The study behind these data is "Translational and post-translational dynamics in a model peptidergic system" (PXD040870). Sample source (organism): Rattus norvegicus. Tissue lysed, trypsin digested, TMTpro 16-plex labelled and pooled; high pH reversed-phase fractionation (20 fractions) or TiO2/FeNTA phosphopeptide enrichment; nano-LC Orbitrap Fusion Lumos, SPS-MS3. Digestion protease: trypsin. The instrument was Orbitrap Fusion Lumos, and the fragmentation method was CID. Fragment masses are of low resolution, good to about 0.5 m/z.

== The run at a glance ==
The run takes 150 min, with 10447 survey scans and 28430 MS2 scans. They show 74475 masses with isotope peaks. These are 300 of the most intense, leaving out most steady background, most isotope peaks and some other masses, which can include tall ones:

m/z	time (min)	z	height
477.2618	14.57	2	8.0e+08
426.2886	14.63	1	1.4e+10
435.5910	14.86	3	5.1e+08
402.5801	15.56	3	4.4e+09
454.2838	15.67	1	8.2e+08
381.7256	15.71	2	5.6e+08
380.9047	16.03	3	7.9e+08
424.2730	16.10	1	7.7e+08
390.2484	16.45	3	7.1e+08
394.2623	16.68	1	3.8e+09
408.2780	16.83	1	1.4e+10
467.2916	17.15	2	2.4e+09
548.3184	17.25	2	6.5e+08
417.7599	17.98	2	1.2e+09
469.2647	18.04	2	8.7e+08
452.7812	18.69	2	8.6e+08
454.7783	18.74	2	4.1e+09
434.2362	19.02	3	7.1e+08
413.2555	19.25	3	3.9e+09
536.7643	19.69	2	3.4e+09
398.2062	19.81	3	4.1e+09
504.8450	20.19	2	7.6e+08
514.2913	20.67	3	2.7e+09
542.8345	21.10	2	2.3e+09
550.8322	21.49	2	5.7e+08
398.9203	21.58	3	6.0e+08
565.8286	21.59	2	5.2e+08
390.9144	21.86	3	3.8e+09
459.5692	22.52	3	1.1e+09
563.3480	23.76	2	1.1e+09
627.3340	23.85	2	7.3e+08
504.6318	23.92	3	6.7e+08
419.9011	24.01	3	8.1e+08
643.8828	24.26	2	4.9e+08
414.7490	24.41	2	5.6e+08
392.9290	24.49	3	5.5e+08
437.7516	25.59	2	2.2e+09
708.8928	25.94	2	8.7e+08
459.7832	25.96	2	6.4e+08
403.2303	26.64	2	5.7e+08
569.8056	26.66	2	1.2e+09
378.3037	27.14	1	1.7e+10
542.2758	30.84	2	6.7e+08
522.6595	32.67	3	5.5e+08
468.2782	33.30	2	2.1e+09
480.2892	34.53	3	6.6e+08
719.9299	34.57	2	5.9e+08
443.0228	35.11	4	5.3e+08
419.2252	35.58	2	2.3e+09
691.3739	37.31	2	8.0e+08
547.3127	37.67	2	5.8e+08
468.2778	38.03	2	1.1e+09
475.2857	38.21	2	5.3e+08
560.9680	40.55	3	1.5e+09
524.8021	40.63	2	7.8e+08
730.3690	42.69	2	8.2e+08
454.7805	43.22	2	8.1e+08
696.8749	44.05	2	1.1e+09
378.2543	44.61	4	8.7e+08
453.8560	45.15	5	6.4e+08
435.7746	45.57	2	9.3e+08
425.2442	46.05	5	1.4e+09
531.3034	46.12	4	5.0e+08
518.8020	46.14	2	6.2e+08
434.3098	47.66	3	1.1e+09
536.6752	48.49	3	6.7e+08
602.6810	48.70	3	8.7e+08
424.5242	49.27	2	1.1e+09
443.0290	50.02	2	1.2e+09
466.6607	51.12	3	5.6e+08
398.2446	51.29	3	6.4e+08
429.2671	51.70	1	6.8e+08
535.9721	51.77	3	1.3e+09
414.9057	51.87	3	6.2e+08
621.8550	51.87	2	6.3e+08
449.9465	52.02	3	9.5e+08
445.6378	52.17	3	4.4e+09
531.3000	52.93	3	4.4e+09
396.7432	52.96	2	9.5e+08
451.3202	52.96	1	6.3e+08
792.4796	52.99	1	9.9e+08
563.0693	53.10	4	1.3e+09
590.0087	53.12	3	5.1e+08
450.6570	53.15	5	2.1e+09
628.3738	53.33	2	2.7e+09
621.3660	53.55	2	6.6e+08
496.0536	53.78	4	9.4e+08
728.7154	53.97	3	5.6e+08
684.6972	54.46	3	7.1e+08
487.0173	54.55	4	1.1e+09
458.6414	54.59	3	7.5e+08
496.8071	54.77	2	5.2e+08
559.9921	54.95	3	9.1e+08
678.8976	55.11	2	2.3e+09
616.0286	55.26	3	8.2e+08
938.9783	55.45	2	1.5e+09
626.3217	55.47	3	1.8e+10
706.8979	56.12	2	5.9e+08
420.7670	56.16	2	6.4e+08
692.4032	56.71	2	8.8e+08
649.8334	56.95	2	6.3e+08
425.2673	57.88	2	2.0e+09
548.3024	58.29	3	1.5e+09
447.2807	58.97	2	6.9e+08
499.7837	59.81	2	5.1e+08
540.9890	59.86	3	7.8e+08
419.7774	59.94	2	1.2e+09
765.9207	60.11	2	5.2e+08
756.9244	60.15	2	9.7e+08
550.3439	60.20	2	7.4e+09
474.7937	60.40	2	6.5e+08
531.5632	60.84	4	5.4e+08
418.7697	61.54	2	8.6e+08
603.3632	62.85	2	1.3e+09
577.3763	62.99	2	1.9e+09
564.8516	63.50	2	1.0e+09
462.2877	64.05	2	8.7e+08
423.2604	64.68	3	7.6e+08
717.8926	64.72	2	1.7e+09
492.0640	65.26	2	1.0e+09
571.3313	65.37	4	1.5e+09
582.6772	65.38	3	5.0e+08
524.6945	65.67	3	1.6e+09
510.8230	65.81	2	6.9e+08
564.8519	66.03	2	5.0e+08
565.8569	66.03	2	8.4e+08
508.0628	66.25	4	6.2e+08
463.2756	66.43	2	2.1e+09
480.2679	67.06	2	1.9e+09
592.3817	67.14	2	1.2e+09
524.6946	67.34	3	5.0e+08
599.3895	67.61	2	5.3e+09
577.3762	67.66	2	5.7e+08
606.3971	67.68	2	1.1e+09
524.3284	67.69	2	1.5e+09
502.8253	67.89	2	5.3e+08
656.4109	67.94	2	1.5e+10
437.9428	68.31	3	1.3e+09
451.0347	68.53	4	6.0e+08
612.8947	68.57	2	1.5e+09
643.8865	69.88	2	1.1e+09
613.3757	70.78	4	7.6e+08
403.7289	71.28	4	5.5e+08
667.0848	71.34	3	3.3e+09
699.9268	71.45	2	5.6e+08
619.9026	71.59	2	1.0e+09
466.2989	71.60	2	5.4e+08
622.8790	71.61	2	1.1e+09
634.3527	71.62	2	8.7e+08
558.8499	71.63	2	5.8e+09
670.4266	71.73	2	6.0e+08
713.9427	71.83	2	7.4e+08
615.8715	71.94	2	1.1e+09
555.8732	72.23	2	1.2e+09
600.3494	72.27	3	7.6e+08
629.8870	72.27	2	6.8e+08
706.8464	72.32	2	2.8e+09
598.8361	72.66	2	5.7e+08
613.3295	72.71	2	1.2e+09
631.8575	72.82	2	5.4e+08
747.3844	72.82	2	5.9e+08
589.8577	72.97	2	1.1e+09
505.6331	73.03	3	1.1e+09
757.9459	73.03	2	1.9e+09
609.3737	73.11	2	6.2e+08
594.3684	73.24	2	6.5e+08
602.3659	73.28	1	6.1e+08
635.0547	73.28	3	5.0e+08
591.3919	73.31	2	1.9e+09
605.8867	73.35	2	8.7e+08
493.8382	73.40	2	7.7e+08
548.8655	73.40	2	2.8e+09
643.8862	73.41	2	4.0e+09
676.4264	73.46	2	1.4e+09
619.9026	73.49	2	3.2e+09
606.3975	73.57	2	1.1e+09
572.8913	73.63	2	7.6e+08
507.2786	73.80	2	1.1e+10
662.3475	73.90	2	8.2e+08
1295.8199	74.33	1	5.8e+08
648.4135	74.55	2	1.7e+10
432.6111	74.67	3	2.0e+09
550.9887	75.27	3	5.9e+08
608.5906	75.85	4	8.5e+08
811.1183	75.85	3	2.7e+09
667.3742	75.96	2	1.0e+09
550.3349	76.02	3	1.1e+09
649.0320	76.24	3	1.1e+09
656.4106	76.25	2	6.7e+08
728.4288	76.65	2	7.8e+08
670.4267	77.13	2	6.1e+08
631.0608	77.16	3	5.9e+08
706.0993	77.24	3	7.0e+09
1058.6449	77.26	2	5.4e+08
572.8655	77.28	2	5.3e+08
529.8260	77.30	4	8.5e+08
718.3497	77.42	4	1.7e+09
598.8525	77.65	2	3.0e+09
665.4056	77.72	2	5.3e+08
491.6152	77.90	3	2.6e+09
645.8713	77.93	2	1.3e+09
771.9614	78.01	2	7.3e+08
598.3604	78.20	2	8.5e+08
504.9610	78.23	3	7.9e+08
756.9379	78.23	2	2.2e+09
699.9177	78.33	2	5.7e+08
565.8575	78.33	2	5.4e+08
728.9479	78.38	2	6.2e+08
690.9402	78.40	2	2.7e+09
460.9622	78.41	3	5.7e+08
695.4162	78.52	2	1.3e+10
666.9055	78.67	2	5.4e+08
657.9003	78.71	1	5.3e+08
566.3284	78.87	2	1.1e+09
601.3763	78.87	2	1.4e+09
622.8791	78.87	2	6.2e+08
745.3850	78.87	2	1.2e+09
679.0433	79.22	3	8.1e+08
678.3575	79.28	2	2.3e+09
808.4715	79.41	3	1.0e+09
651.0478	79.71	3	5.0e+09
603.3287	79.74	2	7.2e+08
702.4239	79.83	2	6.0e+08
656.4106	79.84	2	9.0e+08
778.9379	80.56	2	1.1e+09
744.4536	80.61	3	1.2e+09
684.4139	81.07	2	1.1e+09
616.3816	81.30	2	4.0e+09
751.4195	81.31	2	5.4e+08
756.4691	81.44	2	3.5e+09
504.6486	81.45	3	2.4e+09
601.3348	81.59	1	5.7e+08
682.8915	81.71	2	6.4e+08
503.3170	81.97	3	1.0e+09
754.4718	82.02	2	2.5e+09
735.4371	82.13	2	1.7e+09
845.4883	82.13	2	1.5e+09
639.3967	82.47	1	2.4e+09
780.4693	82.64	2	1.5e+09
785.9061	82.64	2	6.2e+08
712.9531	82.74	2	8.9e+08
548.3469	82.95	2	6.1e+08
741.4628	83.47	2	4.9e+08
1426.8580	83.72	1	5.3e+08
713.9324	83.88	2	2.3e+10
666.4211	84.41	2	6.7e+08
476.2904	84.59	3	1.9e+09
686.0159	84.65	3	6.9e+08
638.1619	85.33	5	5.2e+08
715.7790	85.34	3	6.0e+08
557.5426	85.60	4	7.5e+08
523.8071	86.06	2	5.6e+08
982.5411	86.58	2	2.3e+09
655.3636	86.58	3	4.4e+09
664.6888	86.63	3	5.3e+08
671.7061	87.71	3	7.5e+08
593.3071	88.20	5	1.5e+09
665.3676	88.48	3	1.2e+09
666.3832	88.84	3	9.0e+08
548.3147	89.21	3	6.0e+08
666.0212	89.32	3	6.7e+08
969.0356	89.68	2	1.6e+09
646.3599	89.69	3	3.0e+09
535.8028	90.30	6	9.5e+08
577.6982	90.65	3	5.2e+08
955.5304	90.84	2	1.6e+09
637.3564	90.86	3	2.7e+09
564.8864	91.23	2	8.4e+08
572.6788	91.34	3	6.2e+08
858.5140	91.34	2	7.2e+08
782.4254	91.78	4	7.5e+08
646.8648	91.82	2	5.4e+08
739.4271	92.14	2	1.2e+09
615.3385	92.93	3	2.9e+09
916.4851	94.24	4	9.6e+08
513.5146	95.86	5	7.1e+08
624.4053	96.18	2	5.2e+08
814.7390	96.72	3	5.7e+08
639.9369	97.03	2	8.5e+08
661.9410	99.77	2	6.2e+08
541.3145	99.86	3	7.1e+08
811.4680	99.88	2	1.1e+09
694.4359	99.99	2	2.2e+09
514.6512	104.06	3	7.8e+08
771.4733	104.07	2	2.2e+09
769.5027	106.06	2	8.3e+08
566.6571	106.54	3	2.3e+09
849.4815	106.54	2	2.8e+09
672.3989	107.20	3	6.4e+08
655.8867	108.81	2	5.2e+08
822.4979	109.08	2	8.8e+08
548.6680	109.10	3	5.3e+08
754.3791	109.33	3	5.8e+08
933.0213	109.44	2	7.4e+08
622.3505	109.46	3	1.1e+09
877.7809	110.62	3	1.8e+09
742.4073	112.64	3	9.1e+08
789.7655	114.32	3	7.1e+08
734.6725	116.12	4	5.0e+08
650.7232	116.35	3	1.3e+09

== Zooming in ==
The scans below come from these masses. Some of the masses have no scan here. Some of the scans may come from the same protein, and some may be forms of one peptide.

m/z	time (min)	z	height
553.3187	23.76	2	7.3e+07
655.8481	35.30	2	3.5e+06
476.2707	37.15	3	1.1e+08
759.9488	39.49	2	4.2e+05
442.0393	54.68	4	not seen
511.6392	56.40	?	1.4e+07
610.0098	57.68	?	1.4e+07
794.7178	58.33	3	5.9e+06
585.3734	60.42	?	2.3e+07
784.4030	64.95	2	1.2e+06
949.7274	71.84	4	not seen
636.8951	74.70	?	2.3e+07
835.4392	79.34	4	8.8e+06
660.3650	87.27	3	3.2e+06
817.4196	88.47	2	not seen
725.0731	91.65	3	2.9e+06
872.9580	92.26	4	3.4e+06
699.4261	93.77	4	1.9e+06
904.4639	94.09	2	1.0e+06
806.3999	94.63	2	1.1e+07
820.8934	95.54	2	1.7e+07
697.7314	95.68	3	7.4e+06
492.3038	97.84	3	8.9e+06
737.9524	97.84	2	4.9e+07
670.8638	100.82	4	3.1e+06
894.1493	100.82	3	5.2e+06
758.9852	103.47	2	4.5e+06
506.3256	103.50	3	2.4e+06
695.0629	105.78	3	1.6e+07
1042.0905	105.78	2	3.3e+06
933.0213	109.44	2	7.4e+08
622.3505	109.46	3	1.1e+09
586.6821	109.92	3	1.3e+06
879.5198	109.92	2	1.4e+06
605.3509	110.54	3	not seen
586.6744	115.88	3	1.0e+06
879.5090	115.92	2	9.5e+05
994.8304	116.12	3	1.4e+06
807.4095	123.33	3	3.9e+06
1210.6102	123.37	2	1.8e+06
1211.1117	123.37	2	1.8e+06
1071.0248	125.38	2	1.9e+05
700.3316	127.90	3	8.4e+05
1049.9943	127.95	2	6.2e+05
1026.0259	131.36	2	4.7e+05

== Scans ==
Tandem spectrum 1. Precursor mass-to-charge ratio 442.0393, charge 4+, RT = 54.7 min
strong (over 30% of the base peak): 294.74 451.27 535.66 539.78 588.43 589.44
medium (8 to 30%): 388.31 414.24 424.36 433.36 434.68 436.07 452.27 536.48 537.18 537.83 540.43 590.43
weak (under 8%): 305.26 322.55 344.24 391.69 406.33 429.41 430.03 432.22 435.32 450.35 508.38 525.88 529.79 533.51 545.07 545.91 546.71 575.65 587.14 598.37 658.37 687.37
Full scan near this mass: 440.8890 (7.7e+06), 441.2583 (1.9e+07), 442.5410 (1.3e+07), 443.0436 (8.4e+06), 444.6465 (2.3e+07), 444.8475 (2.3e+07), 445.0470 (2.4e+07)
Peptide candidates:
1) (tmtpro)-MK(tmtpro)PIVHK(tmtpro)	99%
Peak assignments: 294.74 -> y2++, 434.68 -> b2++, 436.07 -> b1, 451.27 -> y1, 452.27 -> y1 isotope, 539.78 -> b4++, 588.43 -> y2, 589.44 -> b5++, 687.37 -> y3

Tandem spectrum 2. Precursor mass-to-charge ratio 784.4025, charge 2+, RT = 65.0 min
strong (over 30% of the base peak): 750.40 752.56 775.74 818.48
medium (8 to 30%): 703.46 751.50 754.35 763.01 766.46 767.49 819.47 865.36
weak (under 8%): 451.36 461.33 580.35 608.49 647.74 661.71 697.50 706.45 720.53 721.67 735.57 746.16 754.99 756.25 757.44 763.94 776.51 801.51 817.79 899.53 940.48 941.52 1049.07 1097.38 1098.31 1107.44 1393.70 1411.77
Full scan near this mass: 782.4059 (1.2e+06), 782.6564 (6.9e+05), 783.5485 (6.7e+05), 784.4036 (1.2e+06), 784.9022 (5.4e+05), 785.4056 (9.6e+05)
Peptide candidates:
1) (tmtpro)-RIEDMMNQAR	95%
Peak assignments: 461.33 -> b1, 703.46 -> b3, 750.40 -> y6, 751.50 -> y6 isotope, 775.74 -> precursor-H2O++, 801.51 -> b4-NH3, 818.48 -> b4, 819.47 -> b4 isotope, 865.36 -> y7, 1107.44 -> y9, 1393.70 -> b9

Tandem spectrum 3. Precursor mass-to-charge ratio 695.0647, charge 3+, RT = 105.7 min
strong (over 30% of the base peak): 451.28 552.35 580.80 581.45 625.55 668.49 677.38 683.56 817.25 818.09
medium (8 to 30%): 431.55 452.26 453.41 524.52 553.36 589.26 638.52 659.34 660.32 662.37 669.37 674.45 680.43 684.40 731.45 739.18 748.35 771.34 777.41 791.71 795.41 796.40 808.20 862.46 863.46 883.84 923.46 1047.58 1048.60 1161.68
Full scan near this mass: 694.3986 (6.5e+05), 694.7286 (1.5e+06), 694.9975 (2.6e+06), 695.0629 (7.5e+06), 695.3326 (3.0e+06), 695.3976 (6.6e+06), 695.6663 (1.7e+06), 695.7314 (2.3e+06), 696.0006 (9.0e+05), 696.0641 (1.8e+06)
Peptide candidates:
1) (tmtpro)-ALELMGQLQDQTK(tmtpro)	99%
Peak assignments: 451.28 -> y1, 452.26 -> y1 isotope, 524.52 -> b7++, 552.35 -> y2, 553.36 -> y2 isotope, 580.80 -> b8++, 662.37 -> y3-H2O, 680.43 -> y3, 731.45 -> b4, 777.41 -> y4-H2O, 795.41 -> y4, 796.40 -> y4 isotope, 817.25 -> b12++, 862.46 -> b5, 863.46 -> b5 isotope, 923.46 -> y5, 1047.58 -> b7

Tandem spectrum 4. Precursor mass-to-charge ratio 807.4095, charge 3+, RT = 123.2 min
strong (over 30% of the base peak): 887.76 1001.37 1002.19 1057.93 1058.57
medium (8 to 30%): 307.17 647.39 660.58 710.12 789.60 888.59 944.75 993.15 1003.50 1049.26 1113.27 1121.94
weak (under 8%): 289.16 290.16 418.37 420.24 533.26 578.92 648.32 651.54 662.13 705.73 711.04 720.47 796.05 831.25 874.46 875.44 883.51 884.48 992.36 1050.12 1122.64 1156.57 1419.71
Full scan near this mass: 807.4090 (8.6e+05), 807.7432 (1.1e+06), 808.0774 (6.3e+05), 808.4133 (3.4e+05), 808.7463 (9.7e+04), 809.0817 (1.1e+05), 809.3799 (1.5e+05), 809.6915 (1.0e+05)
Peptide candidates:
1) (tmtpro)-ISNTYGTDYVQNLNLLQC(cam)	99%
Peak assignments: 289.16 -> y2-H2O, 290.16 -> y2-NH3, 307.17 -> y2, 418.37 -> b1, 420.24 -> y3, 533.26 -> y4, 578.92 -> b8++, 647.39 -> y5, 648.32 -> y5 isotope, 651.54 -> b9-H2O++, 660.58 -> b9++, 710.12 -> b10++, 720.47 -> b4, 874.46 -> y7, 883.51 -> b5, 884.48 -> b5 isotope, 887.76 -> b13++, 944.75 -> b14++, 1001.37 -> b15++, 1057.93 -> b16++, 1121.94 -> b17++, 1156.57 -> b8

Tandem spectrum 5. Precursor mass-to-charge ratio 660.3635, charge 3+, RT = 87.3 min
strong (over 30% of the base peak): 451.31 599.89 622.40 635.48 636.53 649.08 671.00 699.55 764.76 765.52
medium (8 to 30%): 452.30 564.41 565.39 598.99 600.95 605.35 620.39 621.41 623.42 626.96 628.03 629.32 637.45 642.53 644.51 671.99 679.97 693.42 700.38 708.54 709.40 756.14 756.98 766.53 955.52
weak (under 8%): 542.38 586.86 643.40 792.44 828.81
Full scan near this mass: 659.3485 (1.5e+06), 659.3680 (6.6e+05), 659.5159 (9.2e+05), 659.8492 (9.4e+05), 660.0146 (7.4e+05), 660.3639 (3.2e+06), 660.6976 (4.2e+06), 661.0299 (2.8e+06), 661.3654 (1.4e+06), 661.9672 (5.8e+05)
Peptide candidates:
1) (tmtpro)-C(cam)VEGTYSLGSGIK(tmtpro)	99%
Peak assignments: 451.31 -> y1, 452.30 -> y1 isotope, 542.38 -> b7-H2O++, 564.41 -> y2, 598.99 -> b8-H2O++, 621.41 -> y3, 671.00 -> b10-H2O++, 679.97 -> b10++, 693.42 -> b3, 699.55 -> b11-H2O++ or y11-H2O++, 756.14 -> b12-H2O++, 764.76 -> b12++, 765.52 -> y5, 766.53 -> y5 isotope

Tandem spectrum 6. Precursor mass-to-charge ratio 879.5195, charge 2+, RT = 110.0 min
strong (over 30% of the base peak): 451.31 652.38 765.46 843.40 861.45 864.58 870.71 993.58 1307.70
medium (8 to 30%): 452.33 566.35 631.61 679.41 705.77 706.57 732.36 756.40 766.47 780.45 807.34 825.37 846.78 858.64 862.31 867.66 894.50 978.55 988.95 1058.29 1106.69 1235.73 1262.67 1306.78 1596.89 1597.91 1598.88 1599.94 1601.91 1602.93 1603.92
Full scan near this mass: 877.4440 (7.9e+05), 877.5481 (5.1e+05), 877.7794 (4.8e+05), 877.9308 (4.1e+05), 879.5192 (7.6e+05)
Peptide candidates:
1) (tmtpro)-FAEIVNTLDK(tmtpro)	99%
Peak assignments: 451.31 -> y1, 452.33 -> b1, 566.35 -> y2, 652.38 -> b3, 679.41 -> y3, 765.46 -> b4, 766.47 -> b4 isotope, 780.45 -> y4, 864.58 -> b5, 870.71 -> precursor-H2O++, 894.50 -> y5, 978.55 -> b6, 993.58 -> y6, 1106.69 -> y7, 1235.73 -> y8, 1306.78 -> y9, 1307.70 -> b9

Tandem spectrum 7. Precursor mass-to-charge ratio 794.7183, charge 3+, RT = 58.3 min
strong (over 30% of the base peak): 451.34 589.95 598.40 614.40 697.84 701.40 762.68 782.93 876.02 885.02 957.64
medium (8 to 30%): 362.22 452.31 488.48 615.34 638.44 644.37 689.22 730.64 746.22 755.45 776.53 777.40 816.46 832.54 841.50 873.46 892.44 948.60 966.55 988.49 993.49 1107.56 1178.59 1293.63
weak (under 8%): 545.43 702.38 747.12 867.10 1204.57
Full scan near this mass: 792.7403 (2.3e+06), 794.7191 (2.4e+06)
Peptide candidates:
1) (tmtpro)-GPGQM(ox)TTNADTDGDSYK(tmtpro)	99%
Peak assignments: 362.22 -> b1, 451.34 -> y1, 452.31 -> y1 isotope, 589.95 -> b9++, 614.40 -> y2, 615.34 -> y2 isotope, 638.44 -> y9++ or b10-H2O++, 644.37 -> b4, 697.84 -> b11++, 701.40 -> y3, 702.38 -> y3 isotope, 746.22 -> y11++ or b12-H2O++, 755.45 -> b12++, 816.46 -> y4, 832.54 -> b14-H2O++, 841.50 -> b14++, 873.46 -> y5, 876.02 -> b15-H2O++, 885.02 -> b15++, 892.44 -> b6, 957.64 -> b16-H2O++, 966.55 -> b16++, 988.49 -> y6, 993.49 -> b7, 1107.56 -> b8, 1178.59 -> b9, 1204.57 -> y8, 1293.63 -> b10

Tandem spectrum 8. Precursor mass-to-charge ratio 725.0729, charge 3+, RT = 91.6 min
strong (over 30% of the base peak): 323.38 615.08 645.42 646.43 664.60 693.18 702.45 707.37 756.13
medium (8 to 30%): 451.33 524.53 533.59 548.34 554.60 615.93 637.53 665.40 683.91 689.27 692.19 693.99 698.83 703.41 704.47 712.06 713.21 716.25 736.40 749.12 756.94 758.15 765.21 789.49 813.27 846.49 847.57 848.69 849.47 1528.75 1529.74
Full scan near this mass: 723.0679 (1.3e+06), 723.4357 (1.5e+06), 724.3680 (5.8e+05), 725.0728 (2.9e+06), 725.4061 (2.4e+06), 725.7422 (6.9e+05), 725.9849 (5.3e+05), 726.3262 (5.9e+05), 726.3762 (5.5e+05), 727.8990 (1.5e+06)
Peptide candidates:
1) (tmtpro)-SSGTVLSEYVGSGPPK(tmtpro)	99%
Peak assignments: 323.38 -> y3++, 451.33 -> y1, 524.53 -> b8-H2O++, 533.59 -> b8++, 548.34 -> y2, 615.08 -> b9++, 645.42 -> y3, 646.43 -> y3 isotope, 664.60 -> b10++, 683.91 -> b11-H2O++, 693.18 -> b11++, 702.45 -> y4, 703.41 -> y4 isotope, 736.40 -> b5 or b12++, 756.13 -> b13-H2O++, 765.21 -> b13++, 789.49 -> y5, 813.27 -> b14++, 846.49 -> y6, 1528.75 -> b13

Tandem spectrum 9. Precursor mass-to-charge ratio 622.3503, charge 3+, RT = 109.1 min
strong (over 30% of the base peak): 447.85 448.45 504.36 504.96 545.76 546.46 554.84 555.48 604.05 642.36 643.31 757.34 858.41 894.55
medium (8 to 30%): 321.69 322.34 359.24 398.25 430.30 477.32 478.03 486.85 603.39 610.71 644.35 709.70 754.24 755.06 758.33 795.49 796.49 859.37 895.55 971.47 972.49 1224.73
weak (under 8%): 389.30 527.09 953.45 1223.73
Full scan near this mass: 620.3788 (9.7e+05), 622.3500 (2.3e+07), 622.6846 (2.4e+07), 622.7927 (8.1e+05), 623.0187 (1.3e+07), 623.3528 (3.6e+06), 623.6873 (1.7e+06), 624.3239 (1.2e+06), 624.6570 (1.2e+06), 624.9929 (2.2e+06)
Peptide candidates:
1) (tmtpro)-LYTLVLTDPDAPSR	99%
Peak assignments: 321.69 -> y6++, 359.24 -> y3, 398.25 -> b4++, 430.30 -> y4, 447.85 -> b5++, 477.32 -> y9-H2O++, 504.36 -> b6++, 545.76 -> b7-H2O++, 554.84 -> b7++, 603.39 -> b8-H2O++, 642.36 -> y6, 643.31 -> y6 isotope, 709.70 -> b10-H2O++, 754.24 -> b11++, 757.34 -> y7, 758.33 -> y7 isotope, 795.49 -> b4, 796.49 -> b4 isotope, 858.41 -> y8, 859.37 -> y8 isotope, 894.55 -> b5, 895.55 -> b5 isotope, 953.45 -> y9-H2O, 971.47 -> y9, 1223.73 -> b8

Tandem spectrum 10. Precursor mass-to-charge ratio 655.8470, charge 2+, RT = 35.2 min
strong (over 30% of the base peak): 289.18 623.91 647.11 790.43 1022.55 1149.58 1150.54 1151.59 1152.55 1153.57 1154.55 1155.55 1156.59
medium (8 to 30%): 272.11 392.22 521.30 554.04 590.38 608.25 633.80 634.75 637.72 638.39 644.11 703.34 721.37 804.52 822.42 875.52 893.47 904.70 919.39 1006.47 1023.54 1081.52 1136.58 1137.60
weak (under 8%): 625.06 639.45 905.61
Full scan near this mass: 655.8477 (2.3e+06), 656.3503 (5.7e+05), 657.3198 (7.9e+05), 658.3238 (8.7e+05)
Peptide candidates:
1) (tmtpro)-SESLTAENR	99%
Peak assignments: 272.11 -> y2-NH3, 289.18 -> y2, 392.22 -> b1, 521.30 -> b2, 590.38 -> y5 or b3-H2O, 608.25 -> b3, 647.11 -> precursor-H2O++, 703.34 -> y6, 721.37 -> b4, 790.43 -> y7, 804.52 -> b5-H2O, 822.42 -> b5, 875.52 -> b6-H2O, 893.47 -> b6, 919.39 -> y8, 1022.55 -> b7, 1023.54 -> b7 isotope, 1136.58 -> b8, 1137.60 -> b8 isotope

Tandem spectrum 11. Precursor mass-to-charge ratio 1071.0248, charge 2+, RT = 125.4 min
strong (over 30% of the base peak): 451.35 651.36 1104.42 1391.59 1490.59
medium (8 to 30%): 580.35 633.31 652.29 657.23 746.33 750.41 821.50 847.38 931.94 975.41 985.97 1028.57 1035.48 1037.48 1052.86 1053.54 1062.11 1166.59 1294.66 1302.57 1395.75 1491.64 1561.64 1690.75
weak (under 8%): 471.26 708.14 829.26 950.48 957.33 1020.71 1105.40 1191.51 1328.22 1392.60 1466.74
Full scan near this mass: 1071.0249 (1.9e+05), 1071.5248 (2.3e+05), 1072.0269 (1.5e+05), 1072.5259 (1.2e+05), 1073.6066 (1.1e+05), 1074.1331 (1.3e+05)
Peptide candidates:
1) (ac)-MDLSWATQESEAVAEK(tmtpro)	99%
Peak assignments: 451.35 -> y1, 471.26 -> b4-H2O, 580.35 -> y2, 633.31 -> y3-H2O, 651.36 -> y3, 652.29 -> y3 isotope, 657.23 -> b5-H2O, 746.33 -> b6, 750.41 -> y4, 821.50 -> y5, 829.26 -> b7-H2O, 847.38 -> b7, 950.48 -> y6, 957.33 -> b8-H2O, 975.41 -> b8, 1020.71 -> y7-NH3, 1037.48 -> y7, 1062.11 -> precursor-H2O++, 1104.42 -> b9, 1105.40 -> b9 isotope, 1166.59 -> y8, 1191.51 -> b10, 1294.66 -> y9, 1302.57 -> b11-H2O, 1391.59 -> b12, 1392.60 -> b12 isotope, 1395.75 -> y10, 1466.74 -> y11, 1490.59 -> b13, 1491.64 -> b13 isotope, 1561.64 -> b14, 1690.75 -> b15

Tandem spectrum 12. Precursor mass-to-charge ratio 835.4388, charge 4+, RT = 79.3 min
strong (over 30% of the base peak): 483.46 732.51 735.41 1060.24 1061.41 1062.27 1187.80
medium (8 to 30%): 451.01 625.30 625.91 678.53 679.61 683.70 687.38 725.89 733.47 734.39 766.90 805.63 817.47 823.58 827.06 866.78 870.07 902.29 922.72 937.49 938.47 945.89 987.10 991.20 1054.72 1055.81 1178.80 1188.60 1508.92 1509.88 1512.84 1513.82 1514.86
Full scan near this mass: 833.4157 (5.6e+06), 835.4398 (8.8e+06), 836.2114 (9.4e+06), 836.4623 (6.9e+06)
Peptide candidates:
1) (tmtpro)-K(tmtpro)LDGTNEEGDAIELSEEGRPVQTSR	90%
Peak assignments: 451.01 -> y8++, 483.46 -> b3++, 687.38 -> y6, 735.41 -> y13-H2O++, 870.07 -> b11++, 922.72 -> y17++, 937.49 -> a3, 987.10 -> y18++, 991.20 -> b13++, 1055.81 -> b24+++, 1178.80 -> y22-H2O++, 1187.80 -> y22++

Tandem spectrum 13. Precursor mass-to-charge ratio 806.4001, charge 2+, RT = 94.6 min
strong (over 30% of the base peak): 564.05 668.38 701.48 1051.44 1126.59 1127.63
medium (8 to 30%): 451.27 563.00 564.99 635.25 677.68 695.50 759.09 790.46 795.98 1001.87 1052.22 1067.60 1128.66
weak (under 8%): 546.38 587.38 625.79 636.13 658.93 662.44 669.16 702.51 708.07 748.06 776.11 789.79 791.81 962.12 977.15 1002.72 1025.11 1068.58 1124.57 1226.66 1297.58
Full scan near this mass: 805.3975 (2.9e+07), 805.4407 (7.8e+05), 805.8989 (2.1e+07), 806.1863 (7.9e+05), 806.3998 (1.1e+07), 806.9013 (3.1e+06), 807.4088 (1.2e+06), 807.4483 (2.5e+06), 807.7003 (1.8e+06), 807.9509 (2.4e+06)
Peptide candidates: none found

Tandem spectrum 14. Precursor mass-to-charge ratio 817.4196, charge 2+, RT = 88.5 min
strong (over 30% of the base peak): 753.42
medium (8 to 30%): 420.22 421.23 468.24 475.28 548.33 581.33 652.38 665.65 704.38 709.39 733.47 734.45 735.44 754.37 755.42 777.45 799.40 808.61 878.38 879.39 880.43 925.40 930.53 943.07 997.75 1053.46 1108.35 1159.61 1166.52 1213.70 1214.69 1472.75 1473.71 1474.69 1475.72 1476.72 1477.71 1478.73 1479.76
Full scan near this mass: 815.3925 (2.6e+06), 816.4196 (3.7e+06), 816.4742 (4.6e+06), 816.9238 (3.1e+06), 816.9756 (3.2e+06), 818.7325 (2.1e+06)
Peptide candidates:
1) (tmtpro)-YLQTYGEWNR	90%
Peak assignments: 468.24 -> b1, 475.28 -> y3, 581.33 -> b2, 709.39 -> b3, 808.61 -> precursor-H2O++, 925.40 -> y7, 1053.46 -> y8, 1159.61 -> b7, 1166.52 -> y9

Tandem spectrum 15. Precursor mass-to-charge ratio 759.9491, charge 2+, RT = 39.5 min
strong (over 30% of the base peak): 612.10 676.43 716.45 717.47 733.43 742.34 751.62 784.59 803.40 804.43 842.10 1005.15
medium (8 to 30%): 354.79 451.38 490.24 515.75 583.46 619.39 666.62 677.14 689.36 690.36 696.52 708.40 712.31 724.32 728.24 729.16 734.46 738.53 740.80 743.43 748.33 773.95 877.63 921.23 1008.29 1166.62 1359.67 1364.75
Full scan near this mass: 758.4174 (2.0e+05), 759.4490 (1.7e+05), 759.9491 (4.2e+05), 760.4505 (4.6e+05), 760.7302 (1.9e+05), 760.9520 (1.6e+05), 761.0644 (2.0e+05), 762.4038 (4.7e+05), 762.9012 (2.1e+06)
Peptide candidates:
1) (tmtpro)-NAQANPPAK(tmtpro)	98%
Peak assignments: 451.38 -> y1 or y6++, 490.24 -> b2, 515.75 -> y7++, 619.39 -> y3, 689.36 -> b4, 690.36 -> b4 isotope, 716.45 -> y4, 803.40 -> b5

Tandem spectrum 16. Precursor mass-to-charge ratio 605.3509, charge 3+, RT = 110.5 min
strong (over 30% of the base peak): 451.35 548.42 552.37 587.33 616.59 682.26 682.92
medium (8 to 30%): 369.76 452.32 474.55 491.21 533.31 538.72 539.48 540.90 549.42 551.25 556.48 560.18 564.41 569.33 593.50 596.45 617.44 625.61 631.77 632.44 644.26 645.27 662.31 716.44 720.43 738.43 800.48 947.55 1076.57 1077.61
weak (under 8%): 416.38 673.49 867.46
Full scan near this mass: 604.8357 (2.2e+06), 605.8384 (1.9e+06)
Peptide candidates:
1) (tmtpro)-VEPGLFEWTK(tmtpro)	99%
Peak assignments: 369.76 -> y3++, 451.35 -> y1, 452.32 -> y1 isotope, 474.55 -> b6++, 533.31 -> b2, 538.72 -> b7++, 552.37 -> y2, 564.41 -> y6++, 631.77 -> b8++, 673.49 -> b9-H2O++, 682.26 -> b9++, 720.43 -> y3-H2O, 738.43 -> y3, 800.48 -> b5, 867.46 -> y4, 947.55 -> b6, 1076.57 -> b7, 1077.61 -> b7 isotope

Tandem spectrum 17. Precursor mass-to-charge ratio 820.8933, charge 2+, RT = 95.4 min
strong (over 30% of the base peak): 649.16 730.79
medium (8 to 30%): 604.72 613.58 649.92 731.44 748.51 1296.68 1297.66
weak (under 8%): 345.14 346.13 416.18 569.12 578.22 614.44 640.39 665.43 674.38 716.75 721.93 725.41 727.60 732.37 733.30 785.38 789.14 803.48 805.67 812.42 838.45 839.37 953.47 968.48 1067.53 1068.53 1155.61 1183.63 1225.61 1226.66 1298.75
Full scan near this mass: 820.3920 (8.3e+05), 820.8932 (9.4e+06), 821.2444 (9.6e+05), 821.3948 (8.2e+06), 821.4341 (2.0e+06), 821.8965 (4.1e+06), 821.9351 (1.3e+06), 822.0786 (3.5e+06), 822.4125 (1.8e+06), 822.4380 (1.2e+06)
Peptide candidates:
1) (tmtpro)-EYQLNDSAAYY	90%
Peak assignments: 345.14 -> y2, 416.18 -> y3, 725.41 -> b3, 785.38 -> y7-H2O, 803.48 -> y7, 838.45 -> b4, 1067.53 -> b6, 1225.61 -> b8, 1296.68 -> b9

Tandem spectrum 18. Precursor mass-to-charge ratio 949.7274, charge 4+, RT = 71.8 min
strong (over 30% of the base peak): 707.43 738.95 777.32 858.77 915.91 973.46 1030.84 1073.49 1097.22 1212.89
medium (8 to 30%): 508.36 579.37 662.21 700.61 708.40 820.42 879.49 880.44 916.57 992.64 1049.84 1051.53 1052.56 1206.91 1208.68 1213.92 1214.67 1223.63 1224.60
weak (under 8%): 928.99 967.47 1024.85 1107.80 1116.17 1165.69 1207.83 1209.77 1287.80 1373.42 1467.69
Peptide candidates:
1) (tmtpro)-QALEEK(tmtpro)EK(tmtpro)DDDDEDGDGDGDGAAGK(tmtpro)	99%
Peak assignments: 508.36 -> y2, 579.37 -> y3, 707.43 -> y5, 708.40 -> y5 isotope, 777.32 -> b12+++, 820.42 -> b13+++, 858.77 -> b14+++, 879.49 -> y7, 880.44 -> y7 isotope, 915.91 -> b16+++, 973.46 -> b18+++, 992.64 -> b9++, 1030.84 -> b20+++, 1051.53 -> y9, 1052.56 -> y9 isotope, 1073.49 -> b22+++, 1097.22 -> b23+++, 1107.80 -> b11++, 1223.63 -> y11, 1224.60 -> y11 isotope, 1373.42 -> b16++, 1467.69 -> y13

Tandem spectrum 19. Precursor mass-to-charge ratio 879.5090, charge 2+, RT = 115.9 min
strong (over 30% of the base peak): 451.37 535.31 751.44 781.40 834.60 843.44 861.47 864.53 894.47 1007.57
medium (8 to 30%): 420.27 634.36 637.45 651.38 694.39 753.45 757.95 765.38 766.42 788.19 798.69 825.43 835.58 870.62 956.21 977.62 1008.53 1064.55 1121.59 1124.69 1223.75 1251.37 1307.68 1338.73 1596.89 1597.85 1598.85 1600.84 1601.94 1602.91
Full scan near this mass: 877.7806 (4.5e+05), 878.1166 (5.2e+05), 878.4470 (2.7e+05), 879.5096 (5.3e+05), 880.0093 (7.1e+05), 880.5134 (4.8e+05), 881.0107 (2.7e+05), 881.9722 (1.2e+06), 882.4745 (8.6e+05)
Peptide candidates:
1) (tmtpro)-DDVFIIGGWK(tmtpro)	99%
Peak assignments: 420.27 -> b1, 451.37 -> y1, 535.31 -> b2, 634.36 -> b3, 637.45 -> y2, 694.39 -> y3, 751.44 -> y4, 753.45 -> a4, 781.40 -> b4, 864.53 -> y5, 870.62 -> precursor-H2O++, 894.47 -> b5, 977.62 -> y6, 1007.57 -> b6, 1008.53 -> b6 isotope, 1064.55 -> b7, 1121.59 -> b8, 1124.69 -> y7, 1223.75 -> y8, 1307.68 -> b9, 1338.73 -> y9

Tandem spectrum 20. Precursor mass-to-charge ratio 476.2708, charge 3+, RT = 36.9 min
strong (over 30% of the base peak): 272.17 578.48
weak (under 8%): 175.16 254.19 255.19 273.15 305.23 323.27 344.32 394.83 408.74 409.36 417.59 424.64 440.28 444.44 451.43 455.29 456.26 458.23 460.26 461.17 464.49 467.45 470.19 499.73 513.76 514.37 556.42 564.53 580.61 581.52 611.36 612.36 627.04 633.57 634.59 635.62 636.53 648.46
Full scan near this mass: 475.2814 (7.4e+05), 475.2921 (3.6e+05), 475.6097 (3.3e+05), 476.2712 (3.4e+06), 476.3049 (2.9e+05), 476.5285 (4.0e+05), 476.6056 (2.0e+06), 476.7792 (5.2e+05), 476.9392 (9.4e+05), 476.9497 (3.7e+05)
Peptide candidates:
1) (tmtpro)-RPEEPLEPR	99%
Peak assignments: 175.16 -> y1, 272.17 -> y2, 408.74 -> b4++, 513.76 -> b6++, 578.48 -> b7++, 611.36 -> y5, 612.36 -> y5 isotope

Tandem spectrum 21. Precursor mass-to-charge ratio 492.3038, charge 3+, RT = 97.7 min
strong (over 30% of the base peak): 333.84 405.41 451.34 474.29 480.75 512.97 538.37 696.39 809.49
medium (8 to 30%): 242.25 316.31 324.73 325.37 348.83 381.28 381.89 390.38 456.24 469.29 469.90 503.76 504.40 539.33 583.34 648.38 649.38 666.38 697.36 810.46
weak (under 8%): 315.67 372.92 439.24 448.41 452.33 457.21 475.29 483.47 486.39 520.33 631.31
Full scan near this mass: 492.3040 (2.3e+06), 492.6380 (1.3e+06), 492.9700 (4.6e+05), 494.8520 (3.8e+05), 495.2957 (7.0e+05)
Peptide candidates:
1) (tmtpro)-MFILQSK(tmtpro)	99%
Peak assignments: 333.84 -> y3++, 348.83 -> b3++, 381.28 -> y4-H2O++, 390.38 -> y4++, 405.41 -> b4++, 451.34 -> y1, 452.33 -> y1 isotope, 469.29 -> b5++, 486.39 -> precursor-H2O+++, 503.76 -> b6-H2O++, 512.97 -> b6++, 538.37 -> y2, 539.33 -> y2 isotope, 583.34 -> b2, 648.38 -> y3-H2O, 666.38 -> y3, 696.39 -> b3, 697.36 -> b3 isotope, 809.49 -> b4, 810.46 -> b4 isotope

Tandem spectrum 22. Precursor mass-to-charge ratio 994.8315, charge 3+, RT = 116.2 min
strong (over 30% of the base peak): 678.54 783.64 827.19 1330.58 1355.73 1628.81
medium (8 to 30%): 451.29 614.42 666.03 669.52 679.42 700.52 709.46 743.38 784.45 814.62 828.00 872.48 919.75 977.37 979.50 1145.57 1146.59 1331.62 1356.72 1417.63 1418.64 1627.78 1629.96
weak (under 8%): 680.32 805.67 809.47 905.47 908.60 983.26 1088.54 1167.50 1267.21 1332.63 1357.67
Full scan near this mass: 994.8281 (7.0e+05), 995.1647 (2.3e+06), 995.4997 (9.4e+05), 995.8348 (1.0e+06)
Peptide candidates:
1) (tmtpro)-DIFEEDNYSPIPIGSEEEYK(tmtpro)	99%
Peak assignments: 451.29 -> y1, 614.42 -> y2, 666.03 -> b8++, 678.54 -> y9++, 709.46 -> b9++, 743.38 -> y3, 783.64 -> y11++, 805.67 -> b11-H2O++, 809.47 -> b4, 814.62 -> b11++, 827.19 -> y12++, 872.48 -> y4, 908.60 -> y13++, 919.75 -> b13++, 1088.54 -> y6, 1145.57 -> y7, 1146.59 -> y7 isotope, 1167.50 -> b7, 1330.58 -> b8, 1331.62 -> b8 isotope, 1355.73 -> y9, 1356.72 -> y9 isotope, 1417.63 -> b9, 1418.64 -> b9 isotope, 1627.78 -> b11, 1628.81 -> b11 isotope

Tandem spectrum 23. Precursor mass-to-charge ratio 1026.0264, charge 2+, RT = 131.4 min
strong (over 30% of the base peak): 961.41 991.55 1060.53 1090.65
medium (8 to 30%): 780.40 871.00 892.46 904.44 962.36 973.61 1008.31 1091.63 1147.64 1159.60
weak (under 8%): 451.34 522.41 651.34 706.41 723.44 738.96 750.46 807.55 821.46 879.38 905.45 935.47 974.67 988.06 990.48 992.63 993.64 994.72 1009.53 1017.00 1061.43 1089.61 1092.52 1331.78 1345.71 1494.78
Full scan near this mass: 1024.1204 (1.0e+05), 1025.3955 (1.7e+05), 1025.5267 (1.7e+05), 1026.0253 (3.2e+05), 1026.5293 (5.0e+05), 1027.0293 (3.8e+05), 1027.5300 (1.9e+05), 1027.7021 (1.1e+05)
Peptide candidates:
1) (tmtpro)-ATTQWVVGPSYFVEY	99%
Peak assignments: 706.41 -> b4, 807.55 -> y6, 892.46 -> b5, 904.44 -> y7, 905.45 -> y7 isotope, 961.41 -> y8, 962.36 -> y8 isotope, 973.61 -> b6-H2O, 991.55 -> b6, 992.63 -> b6 isotope, 1017.00 -> precursor-H2O++, 1060.53 -> y9, 1061.43 -> y9 isotope, 1090.65 -> b7, 1091.63 -> b7 isotope, 1147.64 -> b8, 1159.60 -> y10, 1331.78 -> b10, 1345.71 -> y11, 1494.78 -> b11

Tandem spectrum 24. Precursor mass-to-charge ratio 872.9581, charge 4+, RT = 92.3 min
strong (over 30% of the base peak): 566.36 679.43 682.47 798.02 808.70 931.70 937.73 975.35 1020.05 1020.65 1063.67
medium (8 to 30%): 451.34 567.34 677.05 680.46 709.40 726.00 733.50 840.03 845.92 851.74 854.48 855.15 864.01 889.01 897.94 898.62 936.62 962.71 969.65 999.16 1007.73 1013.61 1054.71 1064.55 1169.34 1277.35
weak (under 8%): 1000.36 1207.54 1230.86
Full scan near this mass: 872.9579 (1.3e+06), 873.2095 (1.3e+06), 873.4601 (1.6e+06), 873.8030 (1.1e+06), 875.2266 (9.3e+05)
Peptide candidates:
1) (tmtpro)-GDGTAVDK(tmtpro)LELSEDSPNSEQELDK(tmtpro)	99%
Peak assignments: 451.34 -> y1, 566.36 -> y2, 567.34 -> y2 isotope, 677.05 -> b8++, 679.43 -> y3, 680.46 -> y3 isotope, 682.47 -> y9++, 726.00 -> y10++, 733.50 -> b9++, 798.02 -> b10++, 808.70 -> y4, 854.48 -> b11++, 889.01 -> b12-H2O++, 897.94 -> b12++, 936.62 -> y5, 962.71 -> b13++, 1020.05 -> b14++, 1054.71 -> b15-H2O++, 1063.67 -> b15++, 1169.34 -> b17++, 1277.35 -> b19++

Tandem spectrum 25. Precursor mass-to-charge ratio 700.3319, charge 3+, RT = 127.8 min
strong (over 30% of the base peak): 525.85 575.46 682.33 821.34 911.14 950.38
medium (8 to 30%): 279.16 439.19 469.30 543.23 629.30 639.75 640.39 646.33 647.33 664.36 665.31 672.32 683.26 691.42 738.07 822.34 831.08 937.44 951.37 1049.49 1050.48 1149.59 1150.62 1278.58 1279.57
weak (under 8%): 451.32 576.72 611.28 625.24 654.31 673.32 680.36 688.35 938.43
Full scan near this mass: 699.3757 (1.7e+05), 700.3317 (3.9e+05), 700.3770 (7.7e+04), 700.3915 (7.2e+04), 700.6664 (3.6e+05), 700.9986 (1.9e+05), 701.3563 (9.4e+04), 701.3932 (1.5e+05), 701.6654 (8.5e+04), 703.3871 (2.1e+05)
Peptide candidates:
1) (tmtpro)-MDEQELVEPVWC(cam)PY	99%
Peak assignments: 279.16 -> y2, 439.19 -> y3, 469.30 -> b5++, 525.85 -> b6++, 575.46 -> b7++, 625.24 -> y4, 639.75 -> b8++, 680.36 -> b3, 688.35 -> b9++, 738.07 -> b10++, 821.34 -> y6, 822.34 -> y6 isotope, 831.08 -> b11++, 911.14 -> b12++, 937.44 -> b5, 938.43 -> b5 isotope, 950.38 -> y7, 951.37 -> y7 isotope, 1049.49 -> y8, 1050.48 -> b6, 1149.59 -> b7, 1150.62 -> b7 isotope, 1278.58 -> b8, 1279.57 -> b8 isotope

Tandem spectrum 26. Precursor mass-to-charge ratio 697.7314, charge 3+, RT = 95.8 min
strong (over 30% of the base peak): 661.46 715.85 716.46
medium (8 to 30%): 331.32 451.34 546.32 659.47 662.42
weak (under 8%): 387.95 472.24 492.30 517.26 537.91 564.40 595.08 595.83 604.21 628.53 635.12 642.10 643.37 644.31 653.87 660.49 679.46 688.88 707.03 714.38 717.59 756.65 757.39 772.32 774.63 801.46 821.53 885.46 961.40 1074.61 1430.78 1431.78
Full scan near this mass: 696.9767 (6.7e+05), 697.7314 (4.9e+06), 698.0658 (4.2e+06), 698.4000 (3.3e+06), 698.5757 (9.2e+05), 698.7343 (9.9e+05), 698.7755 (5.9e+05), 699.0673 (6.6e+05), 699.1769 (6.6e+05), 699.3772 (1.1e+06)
Peptide candidates:
1) (tmtpro)-GPSPASC(cam)IDQLPIK(tmtpro)	99%
Peak assignments: 331.32 -> y3++, 387.95 -> y4++, 451.34 -> y1, 472.24 -> b7-H2O++, 537.91 -> b8++, 546.32 -> b3, 564.40 -> y2, 643.37 -> b4, 659.47 -> b10++, 661.46 -> y3, 662.42 -> y3 isotope, 707.03 -> b11-H2O++, 714.38 -> b5, 715.85 -> b11++, 774.63 -> y4, 801.46 -> b6, 961.40 -> b7, 1074.61 -> b8, 1430.78 -> b11

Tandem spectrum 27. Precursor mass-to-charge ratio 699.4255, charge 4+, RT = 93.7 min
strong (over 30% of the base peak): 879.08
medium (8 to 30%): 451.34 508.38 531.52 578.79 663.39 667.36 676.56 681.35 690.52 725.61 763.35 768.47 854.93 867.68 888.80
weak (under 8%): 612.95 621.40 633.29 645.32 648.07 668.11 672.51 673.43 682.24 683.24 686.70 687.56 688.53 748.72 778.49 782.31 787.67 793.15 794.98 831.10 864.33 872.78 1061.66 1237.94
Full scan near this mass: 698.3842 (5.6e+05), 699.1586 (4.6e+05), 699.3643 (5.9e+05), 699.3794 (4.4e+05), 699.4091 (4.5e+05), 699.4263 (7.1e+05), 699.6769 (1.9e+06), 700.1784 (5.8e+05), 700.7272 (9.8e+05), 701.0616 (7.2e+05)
Peptide candidates:
1) (tmtpro)-DRPFPTPVSK(tmtpro)PPVFLGK(tmtpro)	99%
Peak assignments: 451.34 -> y1, 508.38 -> y2, 531.52 -> y7++, 578.79 -> b10+++, 621.40 -> y3, 645.32 -> a3, 673.43 -> b3, 676.56 -> b13+++, 725.61 -> b14+++, 763.35 -> b15+++, 768.47 -> y4, 867.68 -> y5 or b10++

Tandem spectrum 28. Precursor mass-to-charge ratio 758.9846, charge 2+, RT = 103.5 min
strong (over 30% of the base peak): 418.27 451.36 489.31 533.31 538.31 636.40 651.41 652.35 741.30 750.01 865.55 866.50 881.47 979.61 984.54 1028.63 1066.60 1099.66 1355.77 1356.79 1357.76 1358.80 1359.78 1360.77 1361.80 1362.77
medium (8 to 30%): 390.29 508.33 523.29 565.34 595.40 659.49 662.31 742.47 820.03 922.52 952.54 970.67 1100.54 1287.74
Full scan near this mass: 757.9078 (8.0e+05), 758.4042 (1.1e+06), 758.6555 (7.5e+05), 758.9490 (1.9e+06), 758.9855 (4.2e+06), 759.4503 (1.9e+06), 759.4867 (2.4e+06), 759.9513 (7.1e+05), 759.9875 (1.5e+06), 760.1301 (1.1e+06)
Peptide candidates:
1) (tmtpro)-LAYTLLSK(tmtpro)	99%
Peak assignments: 390.29 -> a1, 418.27 -> b1, 451.36 -> y1, 489.31 -> b2, 538.31 -> y2, 651.41 -> y3, 750.01 -> precursor-H2O++, 865.55 -> y5, 979.61 -> b6, 1028.63 -> y6, 1066.60 -> b7, 1099.66 -> y7, 1100.54 -> y7 isotope

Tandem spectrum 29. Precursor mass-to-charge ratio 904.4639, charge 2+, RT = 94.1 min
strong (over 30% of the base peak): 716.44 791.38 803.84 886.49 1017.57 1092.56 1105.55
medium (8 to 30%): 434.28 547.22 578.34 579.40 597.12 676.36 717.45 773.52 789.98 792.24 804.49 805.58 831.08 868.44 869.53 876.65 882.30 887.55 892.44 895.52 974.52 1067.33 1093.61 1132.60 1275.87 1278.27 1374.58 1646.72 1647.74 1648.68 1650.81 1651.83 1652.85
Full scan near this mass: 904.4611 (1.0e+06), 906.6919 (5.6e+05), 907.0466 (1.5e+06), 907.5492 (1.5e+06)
Peptide candidates:
1) (tmtpro)-ELEDWDTQLAQR	99%
Peak assignments: 434.28 -> b1, 547.22 -> b2, 676.36 -> b3, 716.44 -> y6, 717.45 -> y6 isotope, 773.52 -> b4-H2O, 791.38 -> b4, 792.24 -> b4 isotope, 895.52 -> precursor-H2O++, 1017.57 -> y8, 1092.56 -> b6, 1093.61 -> b6 isotope, 1132.60 -> y9, 1374.58 -> y11

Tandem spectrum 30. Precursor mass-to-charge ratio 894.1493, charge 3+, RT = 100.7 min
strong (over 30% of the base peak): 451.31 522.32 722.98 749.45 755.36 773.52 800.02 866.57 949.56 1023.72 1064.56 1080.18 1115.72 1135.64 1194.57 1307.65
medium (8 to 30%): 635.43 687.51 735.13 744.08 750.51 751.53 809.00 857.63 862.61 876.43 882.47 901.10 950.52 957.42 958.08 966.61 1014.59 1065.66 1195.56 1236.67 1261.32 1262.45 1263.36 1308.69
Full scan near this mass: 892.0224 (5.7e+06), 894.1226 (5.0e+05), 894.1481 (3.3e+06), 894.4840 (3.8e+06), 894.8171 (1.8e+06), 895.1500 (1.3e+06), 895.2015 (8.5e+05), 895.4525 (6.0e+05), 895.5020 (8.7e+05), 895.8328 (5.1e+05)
Peptide candidates:
1) (tmtpro)-SMMTPINDLHTADSLNLAK(tmtpro)	99%
Peak assignments: 451.31 -> y1, 522.32 -> y2, 635.43 -> y3, 687.51 -> y10++, 722.98 -> b10++, 735.13 -> y11-H2O++, 744.08 -> y11++, 749.45 -> y4, 750.51 -> y4 isotope, 755.36 -> b4, 773.52 -> b11++, 800.02 -> b12-H2O++, 809.00 -> b12++, 857.63 -> b13-H2O++, 862.61 -> y5, 866.57 -> b13++, 901.10 -> b14-H2O++, 949.56 -> y6, 950.52 -> y6 isotope, 957.42 -> b15-H2O++, 966.61 -> b15++, 1023.72 -> b16++, 1064.56 -> y7, 1065.66 -> y7 isotope, 1080.18 -> b17++, 1115.72 -> b18++, 1135.64 -> y8, 1194.57 -> b8, 1195.56 -> b8 isotope, 1236.67 -> y9, 1307.65 -> b9, 1308.69 -> b9 isotope

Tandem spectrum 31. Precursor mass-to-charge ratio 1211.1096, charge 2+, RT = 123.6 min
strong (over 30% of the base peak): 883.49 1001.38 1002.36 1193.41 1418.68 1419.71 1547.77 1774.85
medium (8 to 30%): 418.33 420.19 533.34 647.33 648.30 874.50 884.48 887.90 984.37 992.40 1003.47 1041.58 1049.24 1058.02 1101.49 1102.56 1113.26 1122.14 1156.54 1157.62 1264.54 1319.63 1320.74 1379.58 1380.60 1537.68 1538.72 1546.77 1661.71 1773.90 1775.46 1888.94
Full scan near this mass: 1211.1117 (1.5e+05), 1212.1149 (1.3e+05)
Peptide candidates:
1) (tmtpro)-ISNTYGTDYVQNLNLLQC(cam) via the M+1 peak	45%
2) (tmtpro)-ISN(deam)TYGTDYVQNLNLLQC(cam)	35%
3) (tmtpro)-ISNTYGTDYVQ(deam)NLNLLQC(cam)	10%
4) (tmtpro)-ISNTYGTDYVQN(deam)LNLLQC(cam)	10%
A deamidated peptide is hard to tell from a heavier isotope of the unmodified one.
Peak assignments, taking the likeliest candidate: 418.33 -> b1, 420.19 -> y3, 533.34 -> y4, 647.33 -> y5, 874.50 -> y7, 883.49 -> b5, 884.48 -> b5 isotope, 1041.58 -> b7, 1101.49 -> y9, 1156.54 -> b8, 1157.62 -> b8 isotope, 1264.54 -> y10, 1319.63 -> b9, 1379.58 -> y11, 1380.60 -> y11 isotope, 1418.68 -> b10, 1537.68 -> y13, 1546.77 -> b11, 1773.90 -> b13

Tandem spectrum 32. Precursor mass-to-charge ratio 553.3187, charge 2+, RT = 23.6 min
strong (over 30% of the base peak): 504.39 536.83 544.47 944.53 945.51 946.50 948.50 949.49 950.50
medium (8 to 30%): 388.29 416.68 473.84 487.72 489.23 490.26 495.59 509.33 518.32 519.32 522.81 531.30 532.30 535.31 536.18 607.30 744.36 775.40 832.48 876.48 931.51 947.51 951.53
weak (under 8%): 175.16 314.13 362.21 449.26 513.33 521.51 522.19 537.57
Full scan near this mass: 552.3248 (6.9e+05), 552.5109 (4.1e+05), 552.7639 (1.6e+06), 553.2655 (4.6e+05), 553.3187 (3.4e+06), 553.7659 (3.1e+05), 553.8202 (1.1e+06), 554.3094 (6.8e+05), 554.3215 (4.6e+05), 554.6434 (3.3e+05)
Peptide candidates:
1) (tmtpro)-GSTGPAGVR	90%
Peak assignments: 175.16 -> y1, 314.13 -> y3-NH3, 362.21 -> b1, 449.26 -> b2, 522.19 -> a3, 532.30 -> b3-H2O, 544.47 -> precursor-H2O++, 607.30 -> b4, 744.36 -> y8, 775.40 -> b6, 832.48 -> b7, 931.51 -> b8

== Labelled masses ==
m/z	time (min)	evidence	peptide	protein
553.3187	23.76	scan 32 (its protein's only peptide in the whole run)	(tmtpro)-GSTGPAGVR	Col1a2 (rests on one peptide)
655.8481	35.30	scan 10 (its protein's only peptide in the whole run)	(tmtpro)-SESLTAENR	Herc1 (rests on one peptide)
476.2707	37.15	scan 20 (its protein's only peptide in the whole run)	(tmtpro)-RPEEPLEPR	Rufy3 (rests on one peptide)
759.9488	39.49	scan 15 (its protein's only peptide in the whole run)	(tmtpro)-NAQANPPAK(tmtpro)	Tox2 (rests on one peptide)
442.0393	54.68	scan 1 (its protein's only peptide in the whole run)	(tmtpro)-MK(tmtpro)PIVHK(tmtpro)	Shank2 (rests on one peptide)
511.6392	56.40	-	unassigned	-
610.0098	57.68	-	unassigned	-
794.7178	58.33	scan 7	(tmtpro)-GPGQM(ox)TTNADTDGDSYK(tmtpro)	Add2
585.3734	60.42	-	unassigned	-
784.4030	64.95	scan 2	(tmtpro)-RIEDMMNQAR	Hip1r
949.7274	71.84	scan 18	(tmtpro)-QALEEK(tmtpro)EK(tmtpro)DDDDEDGDGDGDGAAGK(tmtpro)	Metap2
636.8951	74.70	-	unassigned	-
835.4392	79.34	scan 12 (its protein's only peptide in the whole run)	(tmtpro)-K(tmtpro)LDGTNEEGDAIELSEEGRPVQTSR	Slc17a8 (rests on one peptide)
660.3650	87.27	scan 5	(tmtpro)-C(cam)VEGTYSLGSGIK(tmtpro)	Elapor2
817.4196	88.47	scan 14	(tmtpro)-YLQTYGEWNR	Wdr11
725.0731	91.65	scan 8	(tmtpro)-SSGTVLSEYVGSGPPK(tmtpro)	Pebp1
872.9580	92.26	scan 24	(tmtpro)-GDGTAVDK(tmtpro)LELSEDSPNSEQELDK(tmtpro)	Etl4
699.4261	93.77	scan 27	(tmtpro)-DRPFPTPVSK(tmtpro)PPVFLGK(tmtpro)	Dbt
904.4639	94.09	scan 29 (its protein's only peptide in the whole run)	(tmtpro)-ELEDWDTQLAQR	Usp25 (rests on one peptide)
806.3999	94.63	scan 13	unassigned	-
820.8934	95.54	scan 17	(tmtpro)-EYQLNDSAAYY	Gnai2 (or a close relative)
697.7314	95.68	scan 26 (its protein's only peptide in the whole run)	(tmtpro)-GPSPASC(cam)IDQLPIK(tmtpro)	Syt11 (rests on one peptide)
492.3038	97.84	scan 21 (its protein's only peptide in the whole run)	(tmtpro)-MFILQSK(tmtpro)	Pfdn1 (rests on one peptide)
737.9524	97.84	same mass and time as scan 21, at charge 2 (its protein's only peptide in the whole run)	(tmtpro)-MFILQSK(tmtpro)	Pfdn1 (rests on one peptide)
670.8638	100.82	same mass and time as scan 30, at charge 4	(tmtpro)-SMMTPINDLHTADSLNLAK(tmtpro)	Add2
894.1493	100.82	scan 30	(tmtpro)-SMMTPINDLHTADSLNLAK(tmtpro)	Add2
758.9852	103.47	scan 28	(tmtpro)-LAYTLLSK(tmtpro)	a variant or close relative of Dip2c
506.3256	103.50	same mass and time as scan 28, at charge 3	(tmtpro)-LAYTLLSK(tmtpro)	a variant or close relative of Dip2c
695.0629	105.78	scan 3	(tmtpro)-ALELMGQLQDQTK(tmtpro)	Hip1r
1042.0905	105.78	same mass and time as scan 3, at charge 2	(tmtpro)-ALELMGQLQDQTK(tmtpro)	Hip1r
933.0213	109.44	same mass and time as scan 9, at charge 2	(tmtpro)-LYTLVLTDPDAPSR	Pebp1
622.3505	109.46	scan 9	(tmtpro)-LYTLVLTDPDAPSR	Pebp1
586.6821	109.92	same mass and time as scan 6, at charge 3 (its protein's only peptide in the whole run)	(tmtpro)-FAEIVNTLDK(tmtpro)	Ephb1 (rests on one peptide)
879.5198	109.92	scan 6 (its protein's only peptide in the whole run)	(tmtpro)-FAEIVNTLDK(tmtpro)	Ephb1 (rests on one peptide)
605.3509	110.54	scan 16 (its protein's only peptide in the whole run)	(tmtpro)-VEPGLFEWTK(tmtpro)	Ubash3b (rests on one peptide)
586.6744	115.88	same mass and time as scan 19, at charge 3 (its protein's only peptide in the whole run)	(tmtpro)-DDVFIIGGWK(tmtpro)	Klhl11 (rests on one peptide)
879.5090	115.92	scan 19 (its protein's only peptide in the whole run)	(tmtpro)-DDVFIIGGWK(tmtpro)	Klhl11 (rests on one peptide)
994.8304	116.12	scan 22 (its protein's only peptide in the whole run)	(tmtpro)-DIFEEDNYSPIPIGSEEEYK(tmtpro)	Exoc6 (rests on one peptide)
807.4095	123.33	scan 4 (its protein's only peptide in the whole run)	(tmtpro)-ISNTYGTDYVQNLNLLQC(cam)	Mt-nd4l (rests on one peptide)
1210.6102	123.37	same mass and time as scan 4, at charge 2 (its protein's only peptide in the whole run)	(tmtpro)-ISNTYGTDYVQNLNLLQC(cam)	Mt-nd4l (rests on one peptide)
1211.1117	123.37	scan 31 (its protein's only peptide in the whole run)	(tmtpro)-ISNTYGTDYVQNLNLLQC(cam) via the M+1 peak (uncertain)	Mt-nd4l (rests on one peptide)
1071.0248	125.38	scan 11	(ac)-MDLSWATQESEAVAEK(tmtpro)	Similar to StAR-related protein 1-4E (Predicted), isoform CRA_b (A6JCM2)
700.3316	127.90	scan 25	(tmtpro)-MDEQELVEPVWC(cam)PY	Wdr11
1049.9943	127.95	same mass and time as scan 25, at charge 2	(tmtpro)-MDEQELVEPVWC(cam)PY	Wdr11
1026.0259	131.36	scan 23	(tmtpro)-ATTQWVVGPSYFVEY	Fetub

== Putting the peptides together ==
- Scans 2 and 3: 2 peptides of Huntingtin-interacting protein 1-related protein (Hip1r, Q99PW9). These scans cover residues 743-755 and 811-820 of its 1079 residues.
- Scans 7 and 30: 2 peptides of Beta-adducin (Add2, Q05764). These scans cover residues 110-128 and 664-680 of its 725 residues.
- Scans 8 and 9: 2 peptides of Phosphatidylethanolamine-binding protein 1 (Pebp1, P31044). These scans cover residues 63-76 and 98-113 of its 187 residues.
- Scans 14 and 25: 2 peptides of WD repeat domain 11 (Wdr11, A0A8I6ACB1). These scans cover residues 832-845 and 1082-1091 of its 1224 residues.